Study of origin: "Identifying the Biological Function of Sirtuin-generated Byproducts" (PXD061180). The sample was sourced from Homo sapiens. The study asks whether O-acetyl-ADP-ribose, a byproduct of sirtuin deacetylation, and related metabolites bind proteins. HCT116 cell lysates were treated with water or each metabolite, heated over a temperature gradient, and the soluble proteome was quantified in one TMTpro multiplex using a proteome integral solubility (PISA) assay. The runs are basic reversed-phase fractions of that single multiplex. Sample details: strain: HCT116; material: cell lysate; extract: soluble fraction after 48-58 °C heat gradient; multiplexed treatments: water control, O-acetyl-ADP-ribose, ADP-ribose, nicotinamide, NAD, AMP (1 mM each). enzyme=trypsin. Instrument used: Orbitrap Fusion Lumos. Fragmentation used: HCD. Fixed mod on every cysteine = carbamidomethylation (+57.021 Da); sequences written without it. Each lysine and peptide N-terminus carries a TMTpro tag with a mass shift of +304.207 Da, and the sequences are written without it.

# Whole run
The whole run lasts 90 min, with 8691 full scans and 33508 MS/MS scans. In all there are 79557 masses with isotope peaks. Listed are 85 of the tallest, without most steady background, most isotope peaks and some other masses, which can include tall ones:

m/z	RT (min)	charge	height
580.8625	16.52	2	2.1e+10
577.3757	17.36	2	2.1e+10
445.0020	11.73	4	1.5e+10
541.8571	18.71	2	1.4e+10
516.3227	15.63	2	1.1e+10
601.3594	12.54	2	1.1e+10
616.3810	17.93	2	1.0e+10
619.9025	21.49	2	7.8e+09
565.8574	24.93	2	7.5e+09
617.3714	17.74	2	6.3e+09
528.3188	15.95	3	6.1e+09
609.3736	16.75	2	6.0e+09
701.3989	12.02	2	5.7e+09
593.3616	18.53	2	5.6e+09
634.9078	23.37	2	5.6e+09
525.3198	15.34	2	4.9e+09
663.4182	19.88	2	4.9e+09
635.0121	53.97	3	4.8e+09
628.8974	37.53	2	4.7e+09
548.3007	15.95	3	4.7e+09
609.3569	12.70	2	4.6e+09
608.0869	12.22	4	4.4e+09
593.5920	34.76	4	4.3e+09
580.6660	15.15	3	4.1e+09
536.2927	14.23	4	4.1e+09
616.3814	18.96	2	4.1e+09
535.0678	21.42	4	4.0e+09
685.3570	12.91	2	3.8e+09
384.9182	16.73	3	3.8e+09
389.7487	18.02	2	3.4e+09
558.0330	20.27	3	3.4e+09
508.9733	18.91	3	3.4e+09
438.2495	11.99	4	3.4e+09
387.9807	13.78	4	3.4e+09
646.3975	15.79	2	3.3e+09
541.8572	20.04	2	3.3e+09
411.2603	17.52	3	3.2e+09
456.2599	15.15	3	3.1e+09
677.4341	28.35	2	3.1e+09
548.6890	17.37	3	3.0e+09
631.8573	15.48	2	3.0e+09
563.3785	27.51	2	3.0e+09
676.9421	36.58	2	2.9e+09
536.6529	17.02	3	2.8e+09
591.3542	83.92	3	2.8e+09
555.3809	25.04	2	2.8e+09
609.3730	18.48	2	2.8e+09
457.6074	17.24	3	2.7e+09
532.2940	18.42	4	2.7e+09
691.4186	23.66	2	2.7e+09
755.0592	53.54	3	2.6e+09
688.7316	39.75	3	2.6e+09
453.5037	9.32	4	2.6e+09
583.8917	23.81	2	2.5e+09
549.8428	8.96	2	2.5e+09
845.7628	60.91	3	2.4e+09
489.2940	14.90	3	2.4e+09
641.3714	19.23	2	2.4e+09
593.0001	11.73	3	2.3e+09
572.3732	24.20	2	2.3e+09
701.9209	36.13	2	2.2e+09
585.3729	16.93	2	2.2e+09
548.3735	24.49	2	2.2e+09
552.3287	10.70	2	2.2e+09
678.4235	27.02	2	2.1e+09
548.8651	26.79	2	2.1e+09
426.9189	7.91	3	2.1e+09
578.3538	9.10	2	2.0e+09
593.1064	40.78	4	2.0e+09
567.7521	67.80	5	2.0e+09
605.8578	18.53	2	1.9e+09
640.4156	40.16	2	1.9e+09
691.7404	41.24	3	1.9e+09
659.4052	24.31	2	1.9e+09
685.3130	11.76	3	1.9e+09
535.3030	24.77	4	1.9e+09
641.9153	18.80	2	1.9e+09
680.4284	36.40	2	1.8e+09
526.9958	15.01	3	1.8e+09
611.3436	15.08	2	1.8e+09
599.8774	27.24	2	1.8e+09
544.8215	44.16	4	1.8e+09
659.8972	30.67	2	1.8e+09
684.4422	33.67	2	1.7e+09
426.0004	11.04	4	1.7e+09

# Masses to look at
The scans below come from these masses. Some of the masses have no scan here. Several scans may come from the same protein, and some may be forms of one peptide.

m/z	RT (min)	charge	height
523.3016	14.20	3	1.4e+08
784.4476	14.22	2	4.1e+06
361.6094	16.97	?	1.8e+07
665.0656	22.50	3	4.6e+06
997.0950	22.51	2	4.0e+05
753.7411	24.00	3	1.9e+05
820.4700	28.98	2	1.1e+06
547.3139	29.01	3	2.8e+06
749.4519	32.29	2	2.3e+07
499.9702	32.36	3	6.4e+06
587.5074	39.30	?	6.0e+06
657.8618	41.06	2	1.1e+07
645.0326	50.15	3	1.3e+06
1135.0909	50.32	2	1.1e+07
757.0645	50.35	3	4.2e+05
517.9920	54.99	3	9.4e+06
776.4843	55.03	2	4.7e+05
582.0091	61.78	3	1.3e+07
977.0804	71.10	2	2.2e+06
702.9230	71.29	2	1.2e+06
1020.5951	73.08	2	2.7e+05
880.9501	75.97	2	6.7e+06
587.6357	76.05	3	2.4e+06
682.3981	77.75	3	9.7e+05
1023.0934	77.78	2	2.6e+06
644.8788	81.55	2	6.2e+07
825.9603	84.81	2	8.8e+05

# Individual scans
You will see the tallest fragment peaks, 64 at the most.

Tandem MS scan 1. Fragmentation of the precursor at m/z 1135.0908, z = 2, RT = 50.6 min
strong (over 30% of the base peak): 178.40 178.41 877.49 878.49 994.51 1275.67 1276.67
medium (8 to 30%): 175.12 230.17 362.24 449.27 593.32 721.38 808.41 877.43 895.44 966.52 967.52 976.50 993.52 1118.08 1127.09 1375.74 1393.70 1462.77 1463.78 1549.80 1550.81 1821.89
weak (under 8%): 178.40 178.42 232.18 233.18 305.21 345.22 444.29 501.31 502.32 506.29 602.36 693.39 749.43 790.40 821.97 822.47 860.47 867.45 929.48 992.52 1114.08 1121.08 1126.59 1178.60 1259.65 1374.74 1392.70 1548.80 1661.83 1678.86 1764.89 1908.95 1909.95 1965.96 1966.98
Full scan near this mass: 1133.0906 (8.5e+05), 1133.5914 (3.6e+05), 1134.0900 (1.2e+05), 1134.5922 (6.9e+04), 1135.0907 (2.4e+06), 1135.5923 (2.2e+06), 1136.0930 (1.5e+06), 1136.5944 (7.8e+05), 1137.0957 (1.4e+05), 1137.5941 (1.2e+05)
Matched peaks:
- y1 +R, 175.12
- y3 +GI, 345.22
- y4 +V, 444.29
- y5 +G, 501.31
- y6 +T, 602.36
- y7 +F, 749.43
- y8 +Q, 877.49
- y9 +D, 992.52
- y12 +PSV, 1275.67
- y13 +V, 1374.74
- y15 +SS, 1548.80
- b1 +G, 362.24
- b2 +S, 449.27
- b3 +G, 506.29
- b4 +S, 593.32
- b5 +Q, 721.38
- b6 +S, 808.41
- b7 +S, 895.44
- b8 +V, 994.51
- b10 +PS, 1178.60
- b12 +VD, 1392.70
- b6-H2O, 790.40
- b7-H2O, 877.43
- b8-H2O, 976.50
- b11-H2O, 1259.65
- a5, 693.39
- a7, 867.45
- a8, 966.52
- parent-NH3++, 1126.59
- tag ion, 305.21
- y8 M+1, 878.49
- a8 M+1, 967.52
Candidates:
1. GSGSQSSVPSVDQFTGVGIR [99%]

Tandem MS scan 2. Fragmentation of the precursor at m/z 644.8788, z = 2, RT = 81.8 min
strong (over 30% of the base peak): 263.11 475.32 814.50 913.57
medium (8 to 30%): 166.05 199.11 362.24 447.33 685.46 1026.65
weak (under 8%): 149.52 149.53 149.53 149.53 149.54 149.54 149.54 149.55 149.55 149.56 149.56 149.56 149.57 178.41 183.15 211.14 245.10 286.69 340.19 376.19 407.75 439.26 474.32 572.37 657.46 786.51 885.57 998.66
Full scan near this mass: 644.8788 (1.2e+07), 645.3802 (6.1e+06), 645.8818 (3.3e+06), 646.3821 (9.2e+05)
Matched peaks:
- y1 +M[Oxidation], 166.05
- y2 +P, 263.11
- y3 +I, 376.19
- b1 +G, 362.24
- b2 +I, 475.32
- b3 +P, 572.37
- b4 +I, 685.46
- b5 +E, 814.50
- b6 +V, 913.57
- b7 +I, 1026.65
- y2-CH4SO, 199.11
- y2-H2O, 245.10
- a2, 447.33
- a4, 657.46
- a5, 786.51
- a6, 885.57
- a7, 998.66
- int. IP-CO, 183.15
- int. IP, 211.14
- int. PIE, 340.19
- int. PIEV, 439.26
Candidates:
1. GIPIEVIPM[Oxidation] [99%]

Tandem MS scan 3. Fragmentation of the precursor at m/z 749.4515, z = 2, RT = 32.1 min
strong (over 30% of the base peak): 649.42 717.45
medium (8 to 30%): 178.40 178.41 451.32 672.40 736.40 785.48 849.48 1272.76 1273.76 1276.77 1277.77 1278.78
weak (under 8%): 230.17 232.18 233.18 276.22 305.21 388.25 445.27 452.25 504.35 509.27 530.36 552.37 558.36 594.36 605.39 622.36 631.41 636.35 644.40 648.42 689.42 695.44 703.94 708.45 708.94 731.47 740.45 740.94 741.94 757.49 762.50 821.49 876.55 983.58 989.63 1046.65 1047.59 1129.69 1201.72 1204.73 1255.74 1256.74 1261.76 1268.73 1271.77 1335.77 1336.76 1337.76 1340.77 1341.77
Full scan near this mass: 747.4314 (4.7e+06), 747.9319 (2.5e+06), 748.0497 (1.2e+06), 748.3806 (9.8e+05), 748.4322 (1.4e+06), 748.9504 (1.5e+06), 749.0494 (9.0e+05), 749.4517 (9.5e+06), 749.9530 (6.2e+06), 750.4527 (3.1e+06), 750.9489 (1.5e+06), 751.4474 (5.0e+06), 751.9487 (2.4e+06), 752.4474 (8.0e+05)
Matched peaks:
- y1 +K, 451.32
- y2 +T, 552.37
- y3 +P, 649.42
- y4 +I, 762.50
- y5 +N, 876.55
- y6 +I, 989.63
- y7 +G, 1046.65
- b1 +M[Oxidation], 452.25
- b2 +G, 509.27
- b3 +I, 622.36
- b4 +N, 736.40
- b5 +I, 849.48
- b7 +PT, 1047.59
- y3-H2O, 631.41
- b2-CH4SO, 445.27
- b3-CH4SO, 558.36
- b4-CH4SO, 672.40
- b5-CH4SO, 785.48
- b7-CH4SO, 983.58
- a3, 594.36
- a5, 821.49
- parent-CH4SO++, 717.45
- parent-H2O++, 740.45
- parent-NH3++, 740.94
- tag ion, 305.21
Candidates:
1. M[Oxidation]GINIPTK [99%]

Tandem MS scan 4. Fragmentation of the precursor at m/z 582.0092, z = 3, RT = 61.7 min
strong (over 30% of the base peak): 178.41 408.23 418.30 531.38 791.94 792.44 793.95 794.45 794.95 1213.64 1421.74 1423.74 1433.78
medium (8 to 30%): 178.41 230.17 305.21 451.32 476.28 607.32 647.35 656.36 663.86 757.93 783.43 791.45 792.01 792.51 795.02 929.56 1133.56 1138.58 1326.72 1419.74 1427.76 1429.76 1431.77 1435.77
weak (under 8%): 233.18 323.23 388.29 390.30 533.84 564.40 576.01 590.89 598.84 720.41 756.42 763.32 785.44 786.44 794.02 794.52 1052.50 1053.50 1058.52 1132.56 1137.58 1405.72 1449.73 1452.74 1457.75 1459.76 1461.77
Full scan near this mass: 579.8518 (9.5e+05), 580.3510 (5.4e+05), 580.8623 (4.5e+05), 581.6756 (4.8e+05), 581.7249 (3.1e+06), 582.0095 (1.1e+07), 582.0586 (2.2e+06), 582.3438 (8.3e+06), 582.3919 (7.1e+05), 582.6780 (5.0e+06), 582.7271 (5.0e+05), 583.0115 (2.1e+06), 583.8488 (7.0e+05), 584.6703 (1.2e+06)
Matched peaks: no ion series assigned
Candidates: unassigned

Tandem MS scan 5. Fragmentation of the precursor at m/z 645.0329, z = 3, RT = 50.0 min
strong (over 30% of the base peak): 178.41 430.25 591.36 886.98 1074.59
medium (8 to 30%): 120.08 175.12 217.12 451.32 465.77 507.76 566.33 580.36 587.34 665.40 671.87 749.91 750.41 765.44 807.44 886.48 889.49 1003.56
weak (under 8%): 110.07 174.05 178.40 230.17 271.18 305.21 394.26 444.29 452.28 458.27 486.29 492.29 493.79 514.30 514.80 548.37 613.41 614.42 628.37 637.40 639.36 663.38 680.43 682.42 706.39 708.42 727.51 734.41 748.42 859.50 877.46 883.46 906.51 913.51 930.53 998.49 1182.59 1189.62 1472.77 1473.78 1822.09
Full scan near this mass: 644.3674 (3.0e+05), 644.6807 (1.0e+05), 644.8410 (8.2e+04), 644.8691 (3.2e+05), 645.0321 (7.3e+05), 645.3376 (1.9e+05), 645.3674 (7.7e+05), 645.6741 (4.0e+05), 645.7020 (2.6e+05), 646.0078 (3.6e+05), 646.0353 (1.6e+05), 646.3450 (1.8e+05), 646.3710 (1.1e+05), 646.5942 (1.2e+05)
Matched peaks:
- y1 +R, 175.12
- y4 +GFL, 492.29
- y5 +V, 591.36
- y6 +D, 706.39
- y7 +T, 807.44
- y8 +V, 906.51
- y9 +P, 1003.56
- y10 +A, 1074.59
- y11 +D, 1189.62
- y14 +PSV, 1472.77
- b5, 859.50
- b5++, 430.25
- b6 +A, 930.53
- b6++, 465.77
- b7++ +P, 514.30
- b10++ +VTD, 671.87
- b12++ +VG, 749.91
- y2-NH3, 271.18
- y8-NH3, 889.49
- b3-NH3, 628.37
- b6-NH3, 913.51
- immonium F, 120.08
- tag ion, 305.21
- b7++ M+1, 514.80
- b12++ M+1, 750.41
- y14 M+1, 1473.78
Candidates:
1. RPSVDAPVTDVGFLR [99%]

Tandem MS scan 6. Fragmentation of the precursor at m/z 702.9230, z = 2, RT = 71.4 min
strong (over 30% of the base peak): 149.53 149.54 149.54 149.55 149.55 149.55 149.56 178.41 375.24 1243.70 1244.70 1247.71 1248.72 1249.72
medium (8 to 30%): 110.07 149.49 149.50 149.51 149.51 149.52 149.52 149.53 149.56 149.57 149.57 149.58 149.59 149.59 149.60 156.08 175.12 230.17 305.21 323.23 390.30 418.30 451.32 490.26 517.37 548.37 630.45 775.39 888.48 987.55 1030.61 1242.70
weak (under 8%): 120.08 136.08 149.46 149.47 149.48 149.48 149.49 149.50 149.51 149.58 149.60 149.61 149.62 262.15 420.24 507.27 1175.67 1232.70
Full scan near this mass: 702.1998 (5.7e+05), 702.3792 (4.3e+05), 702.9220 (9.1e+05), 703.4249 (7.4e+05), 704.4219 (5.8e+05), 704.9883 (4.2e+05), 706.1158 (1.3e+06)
Matched peaks:
- y1 +R, 175.12
- y2 +S, 262.15
- y3 +L, 375.24
- y4 +D, 490.26
- y7 +LGD, 775.39
- y8 +I, 888.48
- y9 +V, 987.55
- b1 +L, 418.30
- b2 +V, 517.37
- b3 +I, 630.45
- b7, 1030.61
- a1, 390.30
- tag ion, 305.21
Candidates:
1. LVILGDDLSR [99%]

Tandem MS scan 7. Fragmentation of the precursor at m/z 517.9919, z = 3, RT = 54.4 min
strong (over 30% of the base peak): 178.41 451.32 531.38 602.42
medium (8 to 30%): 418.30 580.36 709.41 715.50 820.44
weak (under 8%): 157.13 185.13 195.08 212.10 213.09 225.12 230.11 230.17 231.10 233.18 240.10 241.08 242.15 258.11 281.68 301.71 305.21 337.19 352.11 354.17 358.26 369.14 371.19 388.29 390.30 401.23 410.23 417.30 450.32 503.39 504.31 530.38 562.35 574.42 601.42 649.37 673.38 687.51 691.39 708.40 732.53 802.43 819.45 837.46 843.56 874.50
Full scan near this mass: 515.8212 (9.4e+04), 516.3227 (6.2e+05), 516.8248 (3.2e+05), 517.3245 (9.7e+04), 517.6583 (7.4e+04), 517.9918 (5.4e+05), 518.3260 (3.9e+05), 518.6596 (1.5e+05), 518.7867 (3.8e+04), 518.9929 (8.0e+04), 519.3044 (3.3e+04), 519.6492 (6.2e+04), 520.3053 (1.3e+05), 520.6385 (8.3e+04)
Matched peaks:
- y1 +K, 451.32
- y2 +E, 580.36
- y3 +E, 709.41
- y4 +Q, 837.46
- b1 +L, 418.30
- b2 +L, 531.38
- b3 +A, 602.42
- b4 +L, 715.50
- b5 +Q, 843.56
- y2-H2O, 562.35
- y2-H2O++, 281.68
- y3-H2O, 691.39
- y4-H2O, 819.45
- y4-NH3, 820.44
- y4-H2O++, 410.23
- a1, 390.30
- a2, 503.39
- a3, 574.42
- a4, 687.51
- int. LA-CO, 157.13
- int. LA, 185.13
- int. QE-CO, 230.11
- int. QE-H2O, 240.10
- int. LQ, 242.15
- int. QE, 258.11
- int. LQE, 371.19
- tag ion, 305.21
Candidates:
1. LLALQEEK [99%]

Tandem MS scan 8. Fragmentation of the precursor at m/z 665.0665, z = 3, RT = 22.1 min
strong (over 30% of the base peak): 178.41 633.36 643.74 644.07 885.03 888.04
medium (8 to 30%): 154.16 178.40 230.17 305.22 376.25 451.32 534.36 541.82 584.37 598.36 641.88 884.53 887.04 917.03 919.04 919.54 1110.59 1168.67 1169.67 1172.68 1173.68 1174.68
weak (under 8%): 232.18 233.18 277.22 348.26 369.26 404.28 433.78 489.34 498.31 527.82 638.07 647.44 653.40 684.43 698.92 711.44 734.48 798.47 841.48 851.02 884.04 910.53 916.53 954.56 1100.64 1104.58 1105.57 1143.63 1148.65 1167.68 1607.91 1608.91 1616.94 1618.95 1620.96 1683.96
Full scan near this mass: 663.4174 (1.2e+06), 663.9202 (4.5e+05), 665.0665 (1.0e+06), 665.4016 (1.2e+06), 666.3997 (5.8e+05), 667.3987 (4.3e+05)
Matched peaks:
- y1 +K, 451.32
- y2 +M[Oxidation], 598.36
- y3 +L, 711.44
- y4 +S, 798.47
- b1++ +K, 369.26
- b2++ +E, 433.78
- b3++ +E, 498.31
- b4++ +S, 541.82
- b6++ +IS, 641.88
- y2-CH4SO, 534.36
- y3-CH4SO, 647.44
- y4-CH4SO, 734.48
- parent-CH4SO+++, 643.74
- tag ion, 305.22
- parent-CH4SO+++ M+1, 644.07
Candidates:
1. KEESISLM[Oxidation]K [99%]

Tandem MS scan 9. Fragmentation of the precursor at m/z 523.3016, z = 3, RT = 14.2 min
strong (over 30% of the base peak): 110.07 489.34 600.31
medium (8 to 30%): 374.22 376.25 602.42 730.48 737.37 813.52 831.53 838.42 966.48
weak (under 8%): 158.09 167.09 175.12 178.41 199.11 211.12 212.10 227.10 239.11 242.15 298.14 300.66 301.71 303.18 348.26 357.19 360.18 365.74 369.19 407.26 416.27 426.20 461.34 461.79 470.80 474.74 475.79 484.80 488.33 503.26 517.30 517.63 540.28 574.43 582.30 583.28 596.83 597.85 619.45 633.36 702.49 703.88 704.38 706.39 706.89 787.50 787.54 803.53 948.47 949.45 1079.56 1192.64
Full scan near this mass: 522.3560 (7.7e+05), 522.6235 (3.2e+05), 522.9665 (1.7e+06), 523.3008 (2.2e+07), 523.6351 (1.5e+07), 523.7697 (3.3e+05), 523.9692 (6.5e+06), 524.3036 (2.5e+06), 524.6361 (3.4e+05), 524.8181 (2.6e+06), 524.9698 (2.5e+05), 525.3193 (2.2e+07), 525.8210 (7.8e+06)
Matched peaks:
- y1 +R, 175.12
- y2 +Q, 303.18
- y3 +A, 374.22
- y4 +E, 503.26
- y5 +P, 600.31
- y5++, 300.66
- y6 +H, 737.37
- y6++, 369.19
- y7 +T, 838.42
- y8 +Q, 966.48
- y9 +L, 1079.56
- y9++, 540.28
- y10 +L, 1192.64
- y10++, 596.83
- b1 +A, 376.25
- b2 +L, 489.34
- b3 +L, 602.42
- b4 +Q, 730.48
- b5 +T, 831.53
- b6++ +H, 484.80
- b8++ +PE, 597.85
- b9++ +A, 633.36
- y1-NH3, 158.09
- y3-NH3, 357.19
- y5-H2O, 582.30
- y5-NH3, 583.28
- y6-H2O++, 360.18
- y8-H2O, 948.47
- y8-NH3, 949.45
- y8-H2O++, 474.74
- b5-H2O, 813.52
- b6-H2O++, 475.79
- a1, 348.26
- a2, 461.34
- a3, 574.43
- a4, 702.49
- a5, 803.53
- parent-H2O+++, 517.30
- parent-NH3+++, 517.63
- int. PE-CO, 199.11
- int. TH-CO, 211.12
- int. PE, 227.10
- int. TH, 239.11
- int. LQ, 242.15
- int. PEA, 298.14
- int. PEAQ, 426.20
- immonium H, 110.07
Candidates:
1. ALLQTHPEAQR [99%]

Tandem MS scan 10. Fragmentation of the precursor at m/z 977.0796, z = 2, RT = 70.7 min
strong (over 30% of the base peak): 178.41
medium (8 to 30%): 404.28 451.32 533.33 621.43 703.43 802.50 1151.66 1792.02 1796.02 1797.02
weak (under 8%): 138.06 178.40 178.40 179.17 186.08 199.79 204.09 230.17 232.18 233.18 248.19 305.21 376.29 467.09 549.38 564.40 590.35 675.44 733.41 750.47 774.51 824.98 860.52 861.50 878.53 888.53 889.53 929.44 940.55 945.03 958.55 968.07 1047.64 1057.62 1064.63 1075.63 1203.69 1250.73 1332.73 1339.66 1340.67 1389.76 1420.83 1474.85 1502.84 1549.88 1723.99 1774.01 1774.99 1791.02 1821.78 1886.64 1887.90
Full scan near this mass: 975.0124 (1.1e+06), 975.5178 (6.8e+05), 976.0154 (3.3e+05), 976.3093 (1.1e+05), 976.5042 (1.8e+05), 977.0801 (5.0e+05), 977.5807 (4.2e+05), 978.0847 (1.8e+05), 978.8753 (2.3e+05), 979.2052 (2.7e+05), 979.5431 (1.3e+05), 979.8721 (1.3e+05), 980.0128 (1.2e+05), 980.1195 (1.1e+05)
Matched peaks:
- y1 +K, 451.32
- y2 +I, 564.40
- y3 +G, 621.43
- y4 +E, 750.47
- y5 +Q, 878.53
- y7 +SV, 1064.63
- y8 +S, 1151.66
- y9 +V, 1250.73
- y11 +GL, 1420.83
- y12 +E, 1549.88
- b1 +V, 404.28
- b2 +E, 533.33
- b3 +G, 590.35
- b4 +L, 703.43
- b5 +V, 802.50
- b6 +S, 889.53
- b8 +SV, 1075.63
- b9 +Q, 1203.69
- b10 +E, 1332.73
- b11 +G, 1389.76
- b12 +I, 1502.84
- y5-H2O, 860.52
- y5-NH3, 861.50
- b7-H2O, 958.55
- b8-H2O, 1057.62
- a1, 376.29
- a4, 675.44
- a5, 774.51
- a8, 1047.64
- a12, 1474.85
- parent-H2O++, 968.07
- tag ion, 305.21
Candidates:
1. VEGLVSSVQEGIK [99%]

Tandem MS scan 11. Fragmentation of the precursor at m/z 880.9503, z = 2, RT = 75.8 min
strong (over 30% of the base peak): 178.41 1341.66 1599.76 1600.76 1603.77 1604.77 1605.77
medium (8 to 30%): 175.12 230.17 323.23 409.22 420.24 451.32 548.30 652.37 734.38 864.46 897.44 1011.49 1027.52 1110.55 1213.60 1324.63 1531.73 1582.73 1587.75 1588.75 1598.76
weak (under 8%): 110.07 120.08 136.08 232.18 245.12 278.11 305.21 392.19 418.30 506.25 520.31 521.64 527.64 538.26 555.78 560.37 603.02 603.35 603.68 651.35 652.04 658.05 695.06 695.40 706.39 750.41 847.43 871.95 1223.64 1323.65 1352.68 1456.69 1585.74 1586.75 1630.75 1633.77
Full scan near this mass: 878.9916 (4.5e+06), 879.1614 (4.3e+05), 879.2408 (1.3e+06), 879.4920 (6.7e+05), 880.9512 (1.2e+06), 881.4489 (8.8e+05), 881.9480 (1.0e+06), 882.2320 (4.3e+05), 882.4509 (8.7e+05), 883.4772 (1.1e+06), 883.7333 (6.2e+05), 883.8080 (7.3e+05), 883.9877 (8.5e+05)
Matched peaks:
- y1 +R, 175.12
- y3 +FS, 409.22
- y4 +E, 538.26
- y5 +L, 651.35
- y6 +V, 750.41
- y7 +N, 864.46
- y8 +Y, 1027.52
- y9 +W, 1213.60
- y10 +Q, 1341.66
- b1 +D, 420.24
- b2 +Q, 548.30
- b3 +W, 734.38
- b4 +Y, 897.44
- b5 +N, 1011.49
- b6 +V, 1110.55
- b7 +L, 1223.64
- b8 +E, 1352.68
- y2-NH3, 245.12
- y3-NH3, 392.19
- y7-NH3, 847.43
- y10-H2O, 1323.65
- y10-NH3, 1324.63
- a2, 520.31
- a3, 706.39
- parent-H2O++, 871.95
- immonium F, 120.08
- immonium Y, 136.08
- tag ion, 305.21
Candidates:
1. DQWYNVLEFSR [99%]

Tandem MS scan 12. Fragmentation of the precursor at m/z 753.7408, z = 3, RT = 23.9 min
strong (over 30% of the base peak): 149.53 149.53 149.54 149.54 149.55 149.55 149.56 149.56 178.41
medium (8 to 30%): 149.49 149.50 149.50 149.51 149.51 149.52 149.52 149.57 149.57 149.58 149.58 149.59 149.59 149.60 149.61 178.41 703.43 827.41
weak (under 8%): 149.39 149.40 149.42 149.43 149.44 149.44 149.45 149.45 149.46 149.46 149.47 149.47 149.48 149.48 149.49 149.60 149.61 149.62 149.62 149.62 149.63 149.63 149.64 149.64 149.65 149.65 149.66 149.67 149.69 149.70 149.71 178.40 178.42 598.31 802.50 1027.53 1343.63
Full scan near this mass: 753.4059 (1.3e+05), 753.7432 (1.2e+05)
Matched peaks:
- y6, 598.31
- y8 +TQ, 827.41
- y10 +TV, 1027.53
- y13 +DSN, 1343.63
- b4, 703.43
- b5 +V, 802.50
Candidates:
1. TSPLVLDSNTVTQGHTAGR selected as M+1 [45%]
2. none of these [55%]

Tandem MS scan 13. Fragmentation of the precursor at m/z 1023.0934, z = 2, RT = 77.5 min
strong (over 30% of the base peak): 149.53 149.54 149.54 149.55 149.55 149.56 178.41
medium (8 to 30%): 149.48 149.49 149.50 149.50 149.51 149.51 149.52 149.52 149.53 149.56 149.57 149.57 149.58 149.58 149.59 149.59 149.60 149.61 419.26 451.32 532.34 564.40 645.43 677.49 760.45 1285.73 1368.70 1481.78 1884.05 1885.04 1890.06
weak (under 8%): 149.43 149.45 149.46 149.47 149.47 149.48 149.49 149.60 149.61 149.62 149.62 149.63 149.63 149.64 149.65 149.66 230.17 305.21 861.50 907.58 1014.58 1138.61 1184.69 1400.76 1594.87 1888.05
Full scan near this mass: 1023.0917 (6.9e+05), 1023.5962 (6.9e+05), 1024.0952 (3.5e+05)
Matched peaks:
- y1 +K, 451.32
- y2 +L, 564.40
- y3 +L, 677.49
- y5 +TE, 907.58
- y7 +YN, 1184.69
- y8 +T, 1285.73
- y9 +D, 1400.76
- b1 +N, 419.26
- b2 +L, 532.34
- b3 +L, 645.43
- b4 +D, 760.45
- b5 +T, 861.50
- b7 +YN, 1138.61
- b9 +TE, 1368.70
- b10 +L, 1481.78
- b11 +L, 1594.87
- parent-NH3++, 1014.58
- tag ion, 305.21
Candidates:
1. NLLDTYNTELLK [99%]

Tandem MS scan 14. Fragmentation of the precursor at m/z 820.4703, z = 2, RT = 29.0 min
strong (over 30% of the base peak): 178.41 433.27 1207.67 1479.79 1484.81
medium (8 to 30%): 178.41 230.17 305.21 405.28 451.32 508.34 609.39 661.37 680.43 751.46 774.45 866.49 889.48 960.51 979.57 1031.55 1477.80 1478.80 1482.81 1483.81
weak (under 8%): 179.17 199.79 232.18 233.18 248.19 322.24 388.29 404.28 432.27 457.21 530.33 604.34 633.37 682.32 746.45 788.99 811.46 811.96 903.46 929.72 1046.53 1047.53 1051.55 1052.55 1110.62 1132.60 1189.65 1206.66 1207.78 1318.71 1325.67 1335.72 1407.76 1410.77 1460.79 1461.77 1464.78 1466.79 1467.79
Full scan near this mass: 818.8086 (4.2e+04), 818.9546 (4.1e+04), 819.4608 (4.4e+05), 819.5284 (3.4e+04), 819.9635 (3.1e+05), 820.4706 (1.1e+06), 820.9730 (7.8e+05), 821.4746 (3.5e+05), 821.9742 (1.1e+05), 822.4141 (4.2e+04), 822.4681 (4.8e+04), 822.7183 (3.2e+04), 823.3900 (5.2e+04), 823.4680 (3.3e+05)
Matched peaks:
- y1 +K, 451.32
- y2 +G, 508.34
- y3 +T, 609.39
- y4 +A, 680.43
- y5 +A, 751.46
- y6 +D, 866.49
- y7 +L, 979.57
- y8 +M, 1110.62
- y9 +P, 1207.67
- y9++, 604.34
- b1 +Q, 433.27
- b2 +P, 530.33
- b3 +M, 661.37
- b4 +L, 774.45
- b5 +D, 889.48
- b6 +A, 960.51
- b7 +A, 1031.55
- b8 +T, 1132.60
- y9-H2O, 1189.65
- a1, 405.28
- a3, 633.37
- a4, 746.45
- parent-H2O++, 811.46
- parent-NH3++, 811.96
- int. PMLD, 457.21
- tag ion, 305.21
Candidates:
1. QPMLDAATGK [99%]

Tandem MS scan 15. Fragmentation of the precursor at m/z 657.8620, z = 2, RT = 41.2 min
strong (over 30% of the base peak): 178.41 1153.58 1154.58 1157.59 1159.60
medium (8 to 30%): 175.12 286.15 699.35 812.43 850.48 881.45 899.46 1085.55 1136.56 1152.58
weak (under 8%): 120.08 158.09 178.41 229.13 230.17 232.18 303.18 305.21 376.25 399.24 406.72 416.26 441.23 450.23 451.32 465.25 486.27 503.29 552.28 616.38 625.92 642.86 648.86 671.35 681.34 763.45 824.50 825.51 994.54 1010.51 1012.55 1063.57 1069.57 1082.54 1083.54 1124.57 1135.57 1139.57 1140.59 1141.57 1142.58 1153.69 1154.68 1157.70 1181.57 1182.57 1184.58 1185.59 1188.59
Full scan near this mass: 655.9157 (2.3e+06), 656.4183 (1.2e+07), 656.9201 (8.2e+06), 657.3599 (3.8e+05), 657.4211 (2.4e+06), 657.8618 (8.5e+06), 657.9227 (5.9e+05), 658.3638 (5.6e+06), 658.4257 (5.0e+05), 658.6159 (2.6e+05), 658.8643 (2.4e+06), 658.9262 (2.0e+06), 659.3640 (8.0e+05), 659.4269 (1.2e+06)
Matched peaks:
- y1 +R, 175.12
- y3 +GA, 303.18
- y4 +I, 416.26
- y5 +S, 503.29
- y6 +L, 616.38
- y7 +F, 763.45
- y8 +S, 850.48
- b1 +C, 465.25
- b2 +S, 552.28
- b3 +F, 699.35
- b4 +L, 812.43
- b5 +S, 899.46
- b6 +I, 1012.55
- b7 +G, 1069.57
- y1-NH3, 158.09
- y2-NH3, 229.13
- y3-NH3, 286.15
- y4-NH3, 399.24
- y5-NH3, 486.27
- b3-H2O, 681.34
- b5-H2O, 881.45
- b6-H2O, 994.54
- a3, 671.35
- parent-H2O++, 648.86
- immonium F, 120.08
- tag ion, 305.21
Candidates:
1. CSFLSIGAR [99%]

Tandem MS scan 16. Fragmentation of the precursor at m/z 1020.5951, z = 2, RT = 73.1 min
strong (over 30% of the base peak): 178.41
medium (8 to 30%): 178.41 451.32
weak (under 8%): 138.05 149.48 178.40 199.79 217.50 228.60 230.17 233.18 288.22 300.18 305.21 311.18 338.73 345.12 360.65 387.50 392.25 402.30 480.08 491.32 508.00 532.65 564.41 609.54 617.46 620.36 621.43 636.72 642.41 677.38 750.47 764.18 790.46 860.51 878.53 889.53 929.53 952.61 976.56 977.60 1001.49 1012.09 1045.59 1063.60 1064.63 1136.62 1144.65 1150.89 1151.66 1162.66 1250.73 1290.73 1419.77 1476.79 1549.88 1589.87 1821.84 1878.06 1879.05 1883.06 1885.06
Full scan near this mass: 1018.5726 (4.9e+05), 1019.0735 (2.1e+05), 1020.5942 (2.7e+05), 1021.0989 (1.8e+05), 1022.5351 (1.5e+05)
Relative to scan 10, the neutral mass is about 87.03 Da heavier. Recurring here: scan 10's y2, y3, y4, y5, y7, y8, y9 and y12. Shifted by that mass: that scan's b1 to 491.32 (b2 here), b2 to 620.36 (b3 here), b3 to 677.38 (b4 here), b4 to 790.46 (b5 here), b5 to 889.53 (b6 here).
Matched peaks:
- y1 +K, 451.32
- y2 +I, 564.41
- y3 +G, 621.43
- y4 +E, 750.47
- y5 +Q, 878.53
- y6 +V, 977.60
- y7 +S, 1064.63
- y8 +S, 1151.66
- y9 +V, 1250.73
- y12 +EGL, 1549.88
- b1 +S, 392.25
- b2 +V, 491.32
- b3 +E, 620.36
- b4 +G, 677.38
- b5 +L, 790.46
- b6 +V, 889.53
- b7 +S, 976.56
- b8 +S, 1063.60
- b9 +V, 1162.66
- b10 +Q, 1290.73
- b11 +E, 1419.77
- b12 +G, 1476.79
- b13 +I, 1589.87
- y5-H2O, 860.51
- b8-H2O, 1045.59
- b9-H2O, 1144.65
- parent-NH3++, 1012.09
- tag ion, 305.21
Candidates:
1. SVEGLVSSVQEGIK [99%]

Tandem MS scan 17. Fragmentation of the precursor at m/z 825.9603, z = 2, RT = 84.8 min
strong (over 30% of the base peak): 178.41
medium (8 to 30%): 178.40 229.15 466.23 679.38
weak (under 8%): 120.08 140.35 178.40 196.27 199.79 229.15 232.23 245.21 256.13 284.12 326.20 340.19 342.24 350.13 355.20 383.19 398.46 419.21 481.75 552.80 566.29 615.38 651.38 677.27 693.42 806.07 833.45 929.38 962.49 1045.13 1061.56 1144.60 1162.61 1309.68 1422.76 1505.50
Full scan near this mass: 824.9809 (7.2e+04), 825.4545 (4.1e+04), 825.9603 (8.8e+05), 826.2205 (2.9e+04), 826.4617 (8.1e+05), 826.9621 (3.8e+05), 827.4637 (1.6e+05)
Matched peaks:
- y2 +PL, 229.15
- y3 +L, 342.24
- b2 +M[Oxidation]N, 566.29
- b3 +L, 679.38
- b5 +PG, 833.45
- b6 +E, 962.49
- b7 +V, 1061.56
- b8 +T, 1162.61
- b9 +F, 1309.68
- b10 +L, 1422.76
- b3-CH4SO, 615.38
- b8-H2O, 1144.60
- a3, 651.38
- int. PGE, 284.12
- int. PGEV, 383.19
- immonium F, 120.08
Candidates:
1. M[Oxidation]NLPGEVTFLPL [99%]

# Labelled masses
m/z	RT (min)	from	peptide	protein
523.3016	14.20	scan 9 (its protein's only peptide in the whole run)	ALLQTHPEAQR	FLYWCH2 (rests on one peptide)
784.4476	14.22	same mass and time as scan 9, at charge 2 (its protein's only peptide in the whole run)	ALLQTHPEAQR	FLYWCH2 (rests on one peptide)
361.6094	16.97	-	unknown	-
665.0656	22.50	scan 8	KEESISLM[Oxidation]K	SMC3
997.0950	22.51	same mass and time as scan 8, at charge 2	KEESISLM[Oxidation]K	SMC3
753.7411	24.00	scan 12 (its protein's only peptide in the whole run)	TSPLVLDSNTVTQGHTAGR selected as M+1 (only a guess)	TMEM131, if the peptide is right (rests on one peptide)
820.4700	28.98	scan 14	QPMLDAATGK	NELFE
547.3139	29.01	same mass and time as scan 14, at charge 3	QPMLDAATGK	NELFE
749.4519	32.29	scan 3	M[Oxidation]GINIPTK	PPAT
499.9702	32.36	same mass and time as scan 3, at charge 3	M[Oxidation]GINIPTK	PPAT
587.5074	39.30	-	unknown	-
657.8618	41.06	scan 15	CSFLSIGAR	PPAT
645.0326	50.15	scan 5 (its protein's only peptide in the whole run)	RPSVDAPVTDVGFLR	BEGAIN (rests on one peptide)
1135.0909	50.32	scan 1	GSGSQSSVPSVDQFTGVGIR	SMC3
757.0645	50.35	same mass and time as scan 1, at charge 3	GSGSQSSVPSVDQFTGVGIR	SMC3
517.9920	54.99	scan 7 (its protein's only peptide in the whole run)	LLALQEEK	GPS2 (rests on one peptide)
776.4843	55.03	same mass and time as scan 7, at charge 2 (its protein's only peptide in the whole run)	LLALQEEK	GPS2 (rests on one peptide)
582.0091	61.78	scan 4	unknown	-
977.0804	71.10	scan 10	VEGLVSSVQEGIK	PPAT
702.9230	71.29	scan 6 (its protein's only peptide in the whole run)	LVILGDDLSR	PGGT1B (rests on one peptide)
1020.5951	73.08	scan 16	SVEGLVSSVQEGIK	PPAT
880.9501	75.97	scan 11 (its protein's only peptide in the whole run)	DQWYNVLEFSR	DCUN1D5 (rests on one peptide)
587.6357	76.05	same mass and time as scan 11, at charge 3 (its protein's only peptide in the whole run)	DQWYNVLEFSR	DCUN1D5 (rests on one peptide)
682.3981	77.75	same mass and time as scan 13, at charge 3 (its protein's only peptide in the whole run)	NLLDTYNTELLK	KMT2A (rests on one peptide)
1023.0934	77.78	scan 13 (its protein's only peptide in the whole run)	NLLDTYNTELLK	KMT2A (rests on one peptide)
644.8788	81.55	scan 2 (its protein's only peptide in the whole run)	GIPIEVIPM[Oxidation]	RPIA (rests on one peptide)
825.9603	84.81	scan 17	M[Oxidation]NLPGEVTFLPL	SMC3

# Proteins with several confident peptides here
- Scans 1, 8 and 17: 3 peptides of Structural maintenance of chromosomes protein 3 (SMC3, Q9UQE7). These scans cover residues 172-180, 579-590 and 1080-1099 of its 1217 residues.
- Scans 3, 10, 15 and 16: 4 peptides of Amidophosphoribosyltransferase (PPAT, Q06203). These scans cover residues 237-245, 428-435 and 461-474 of its 517 residues.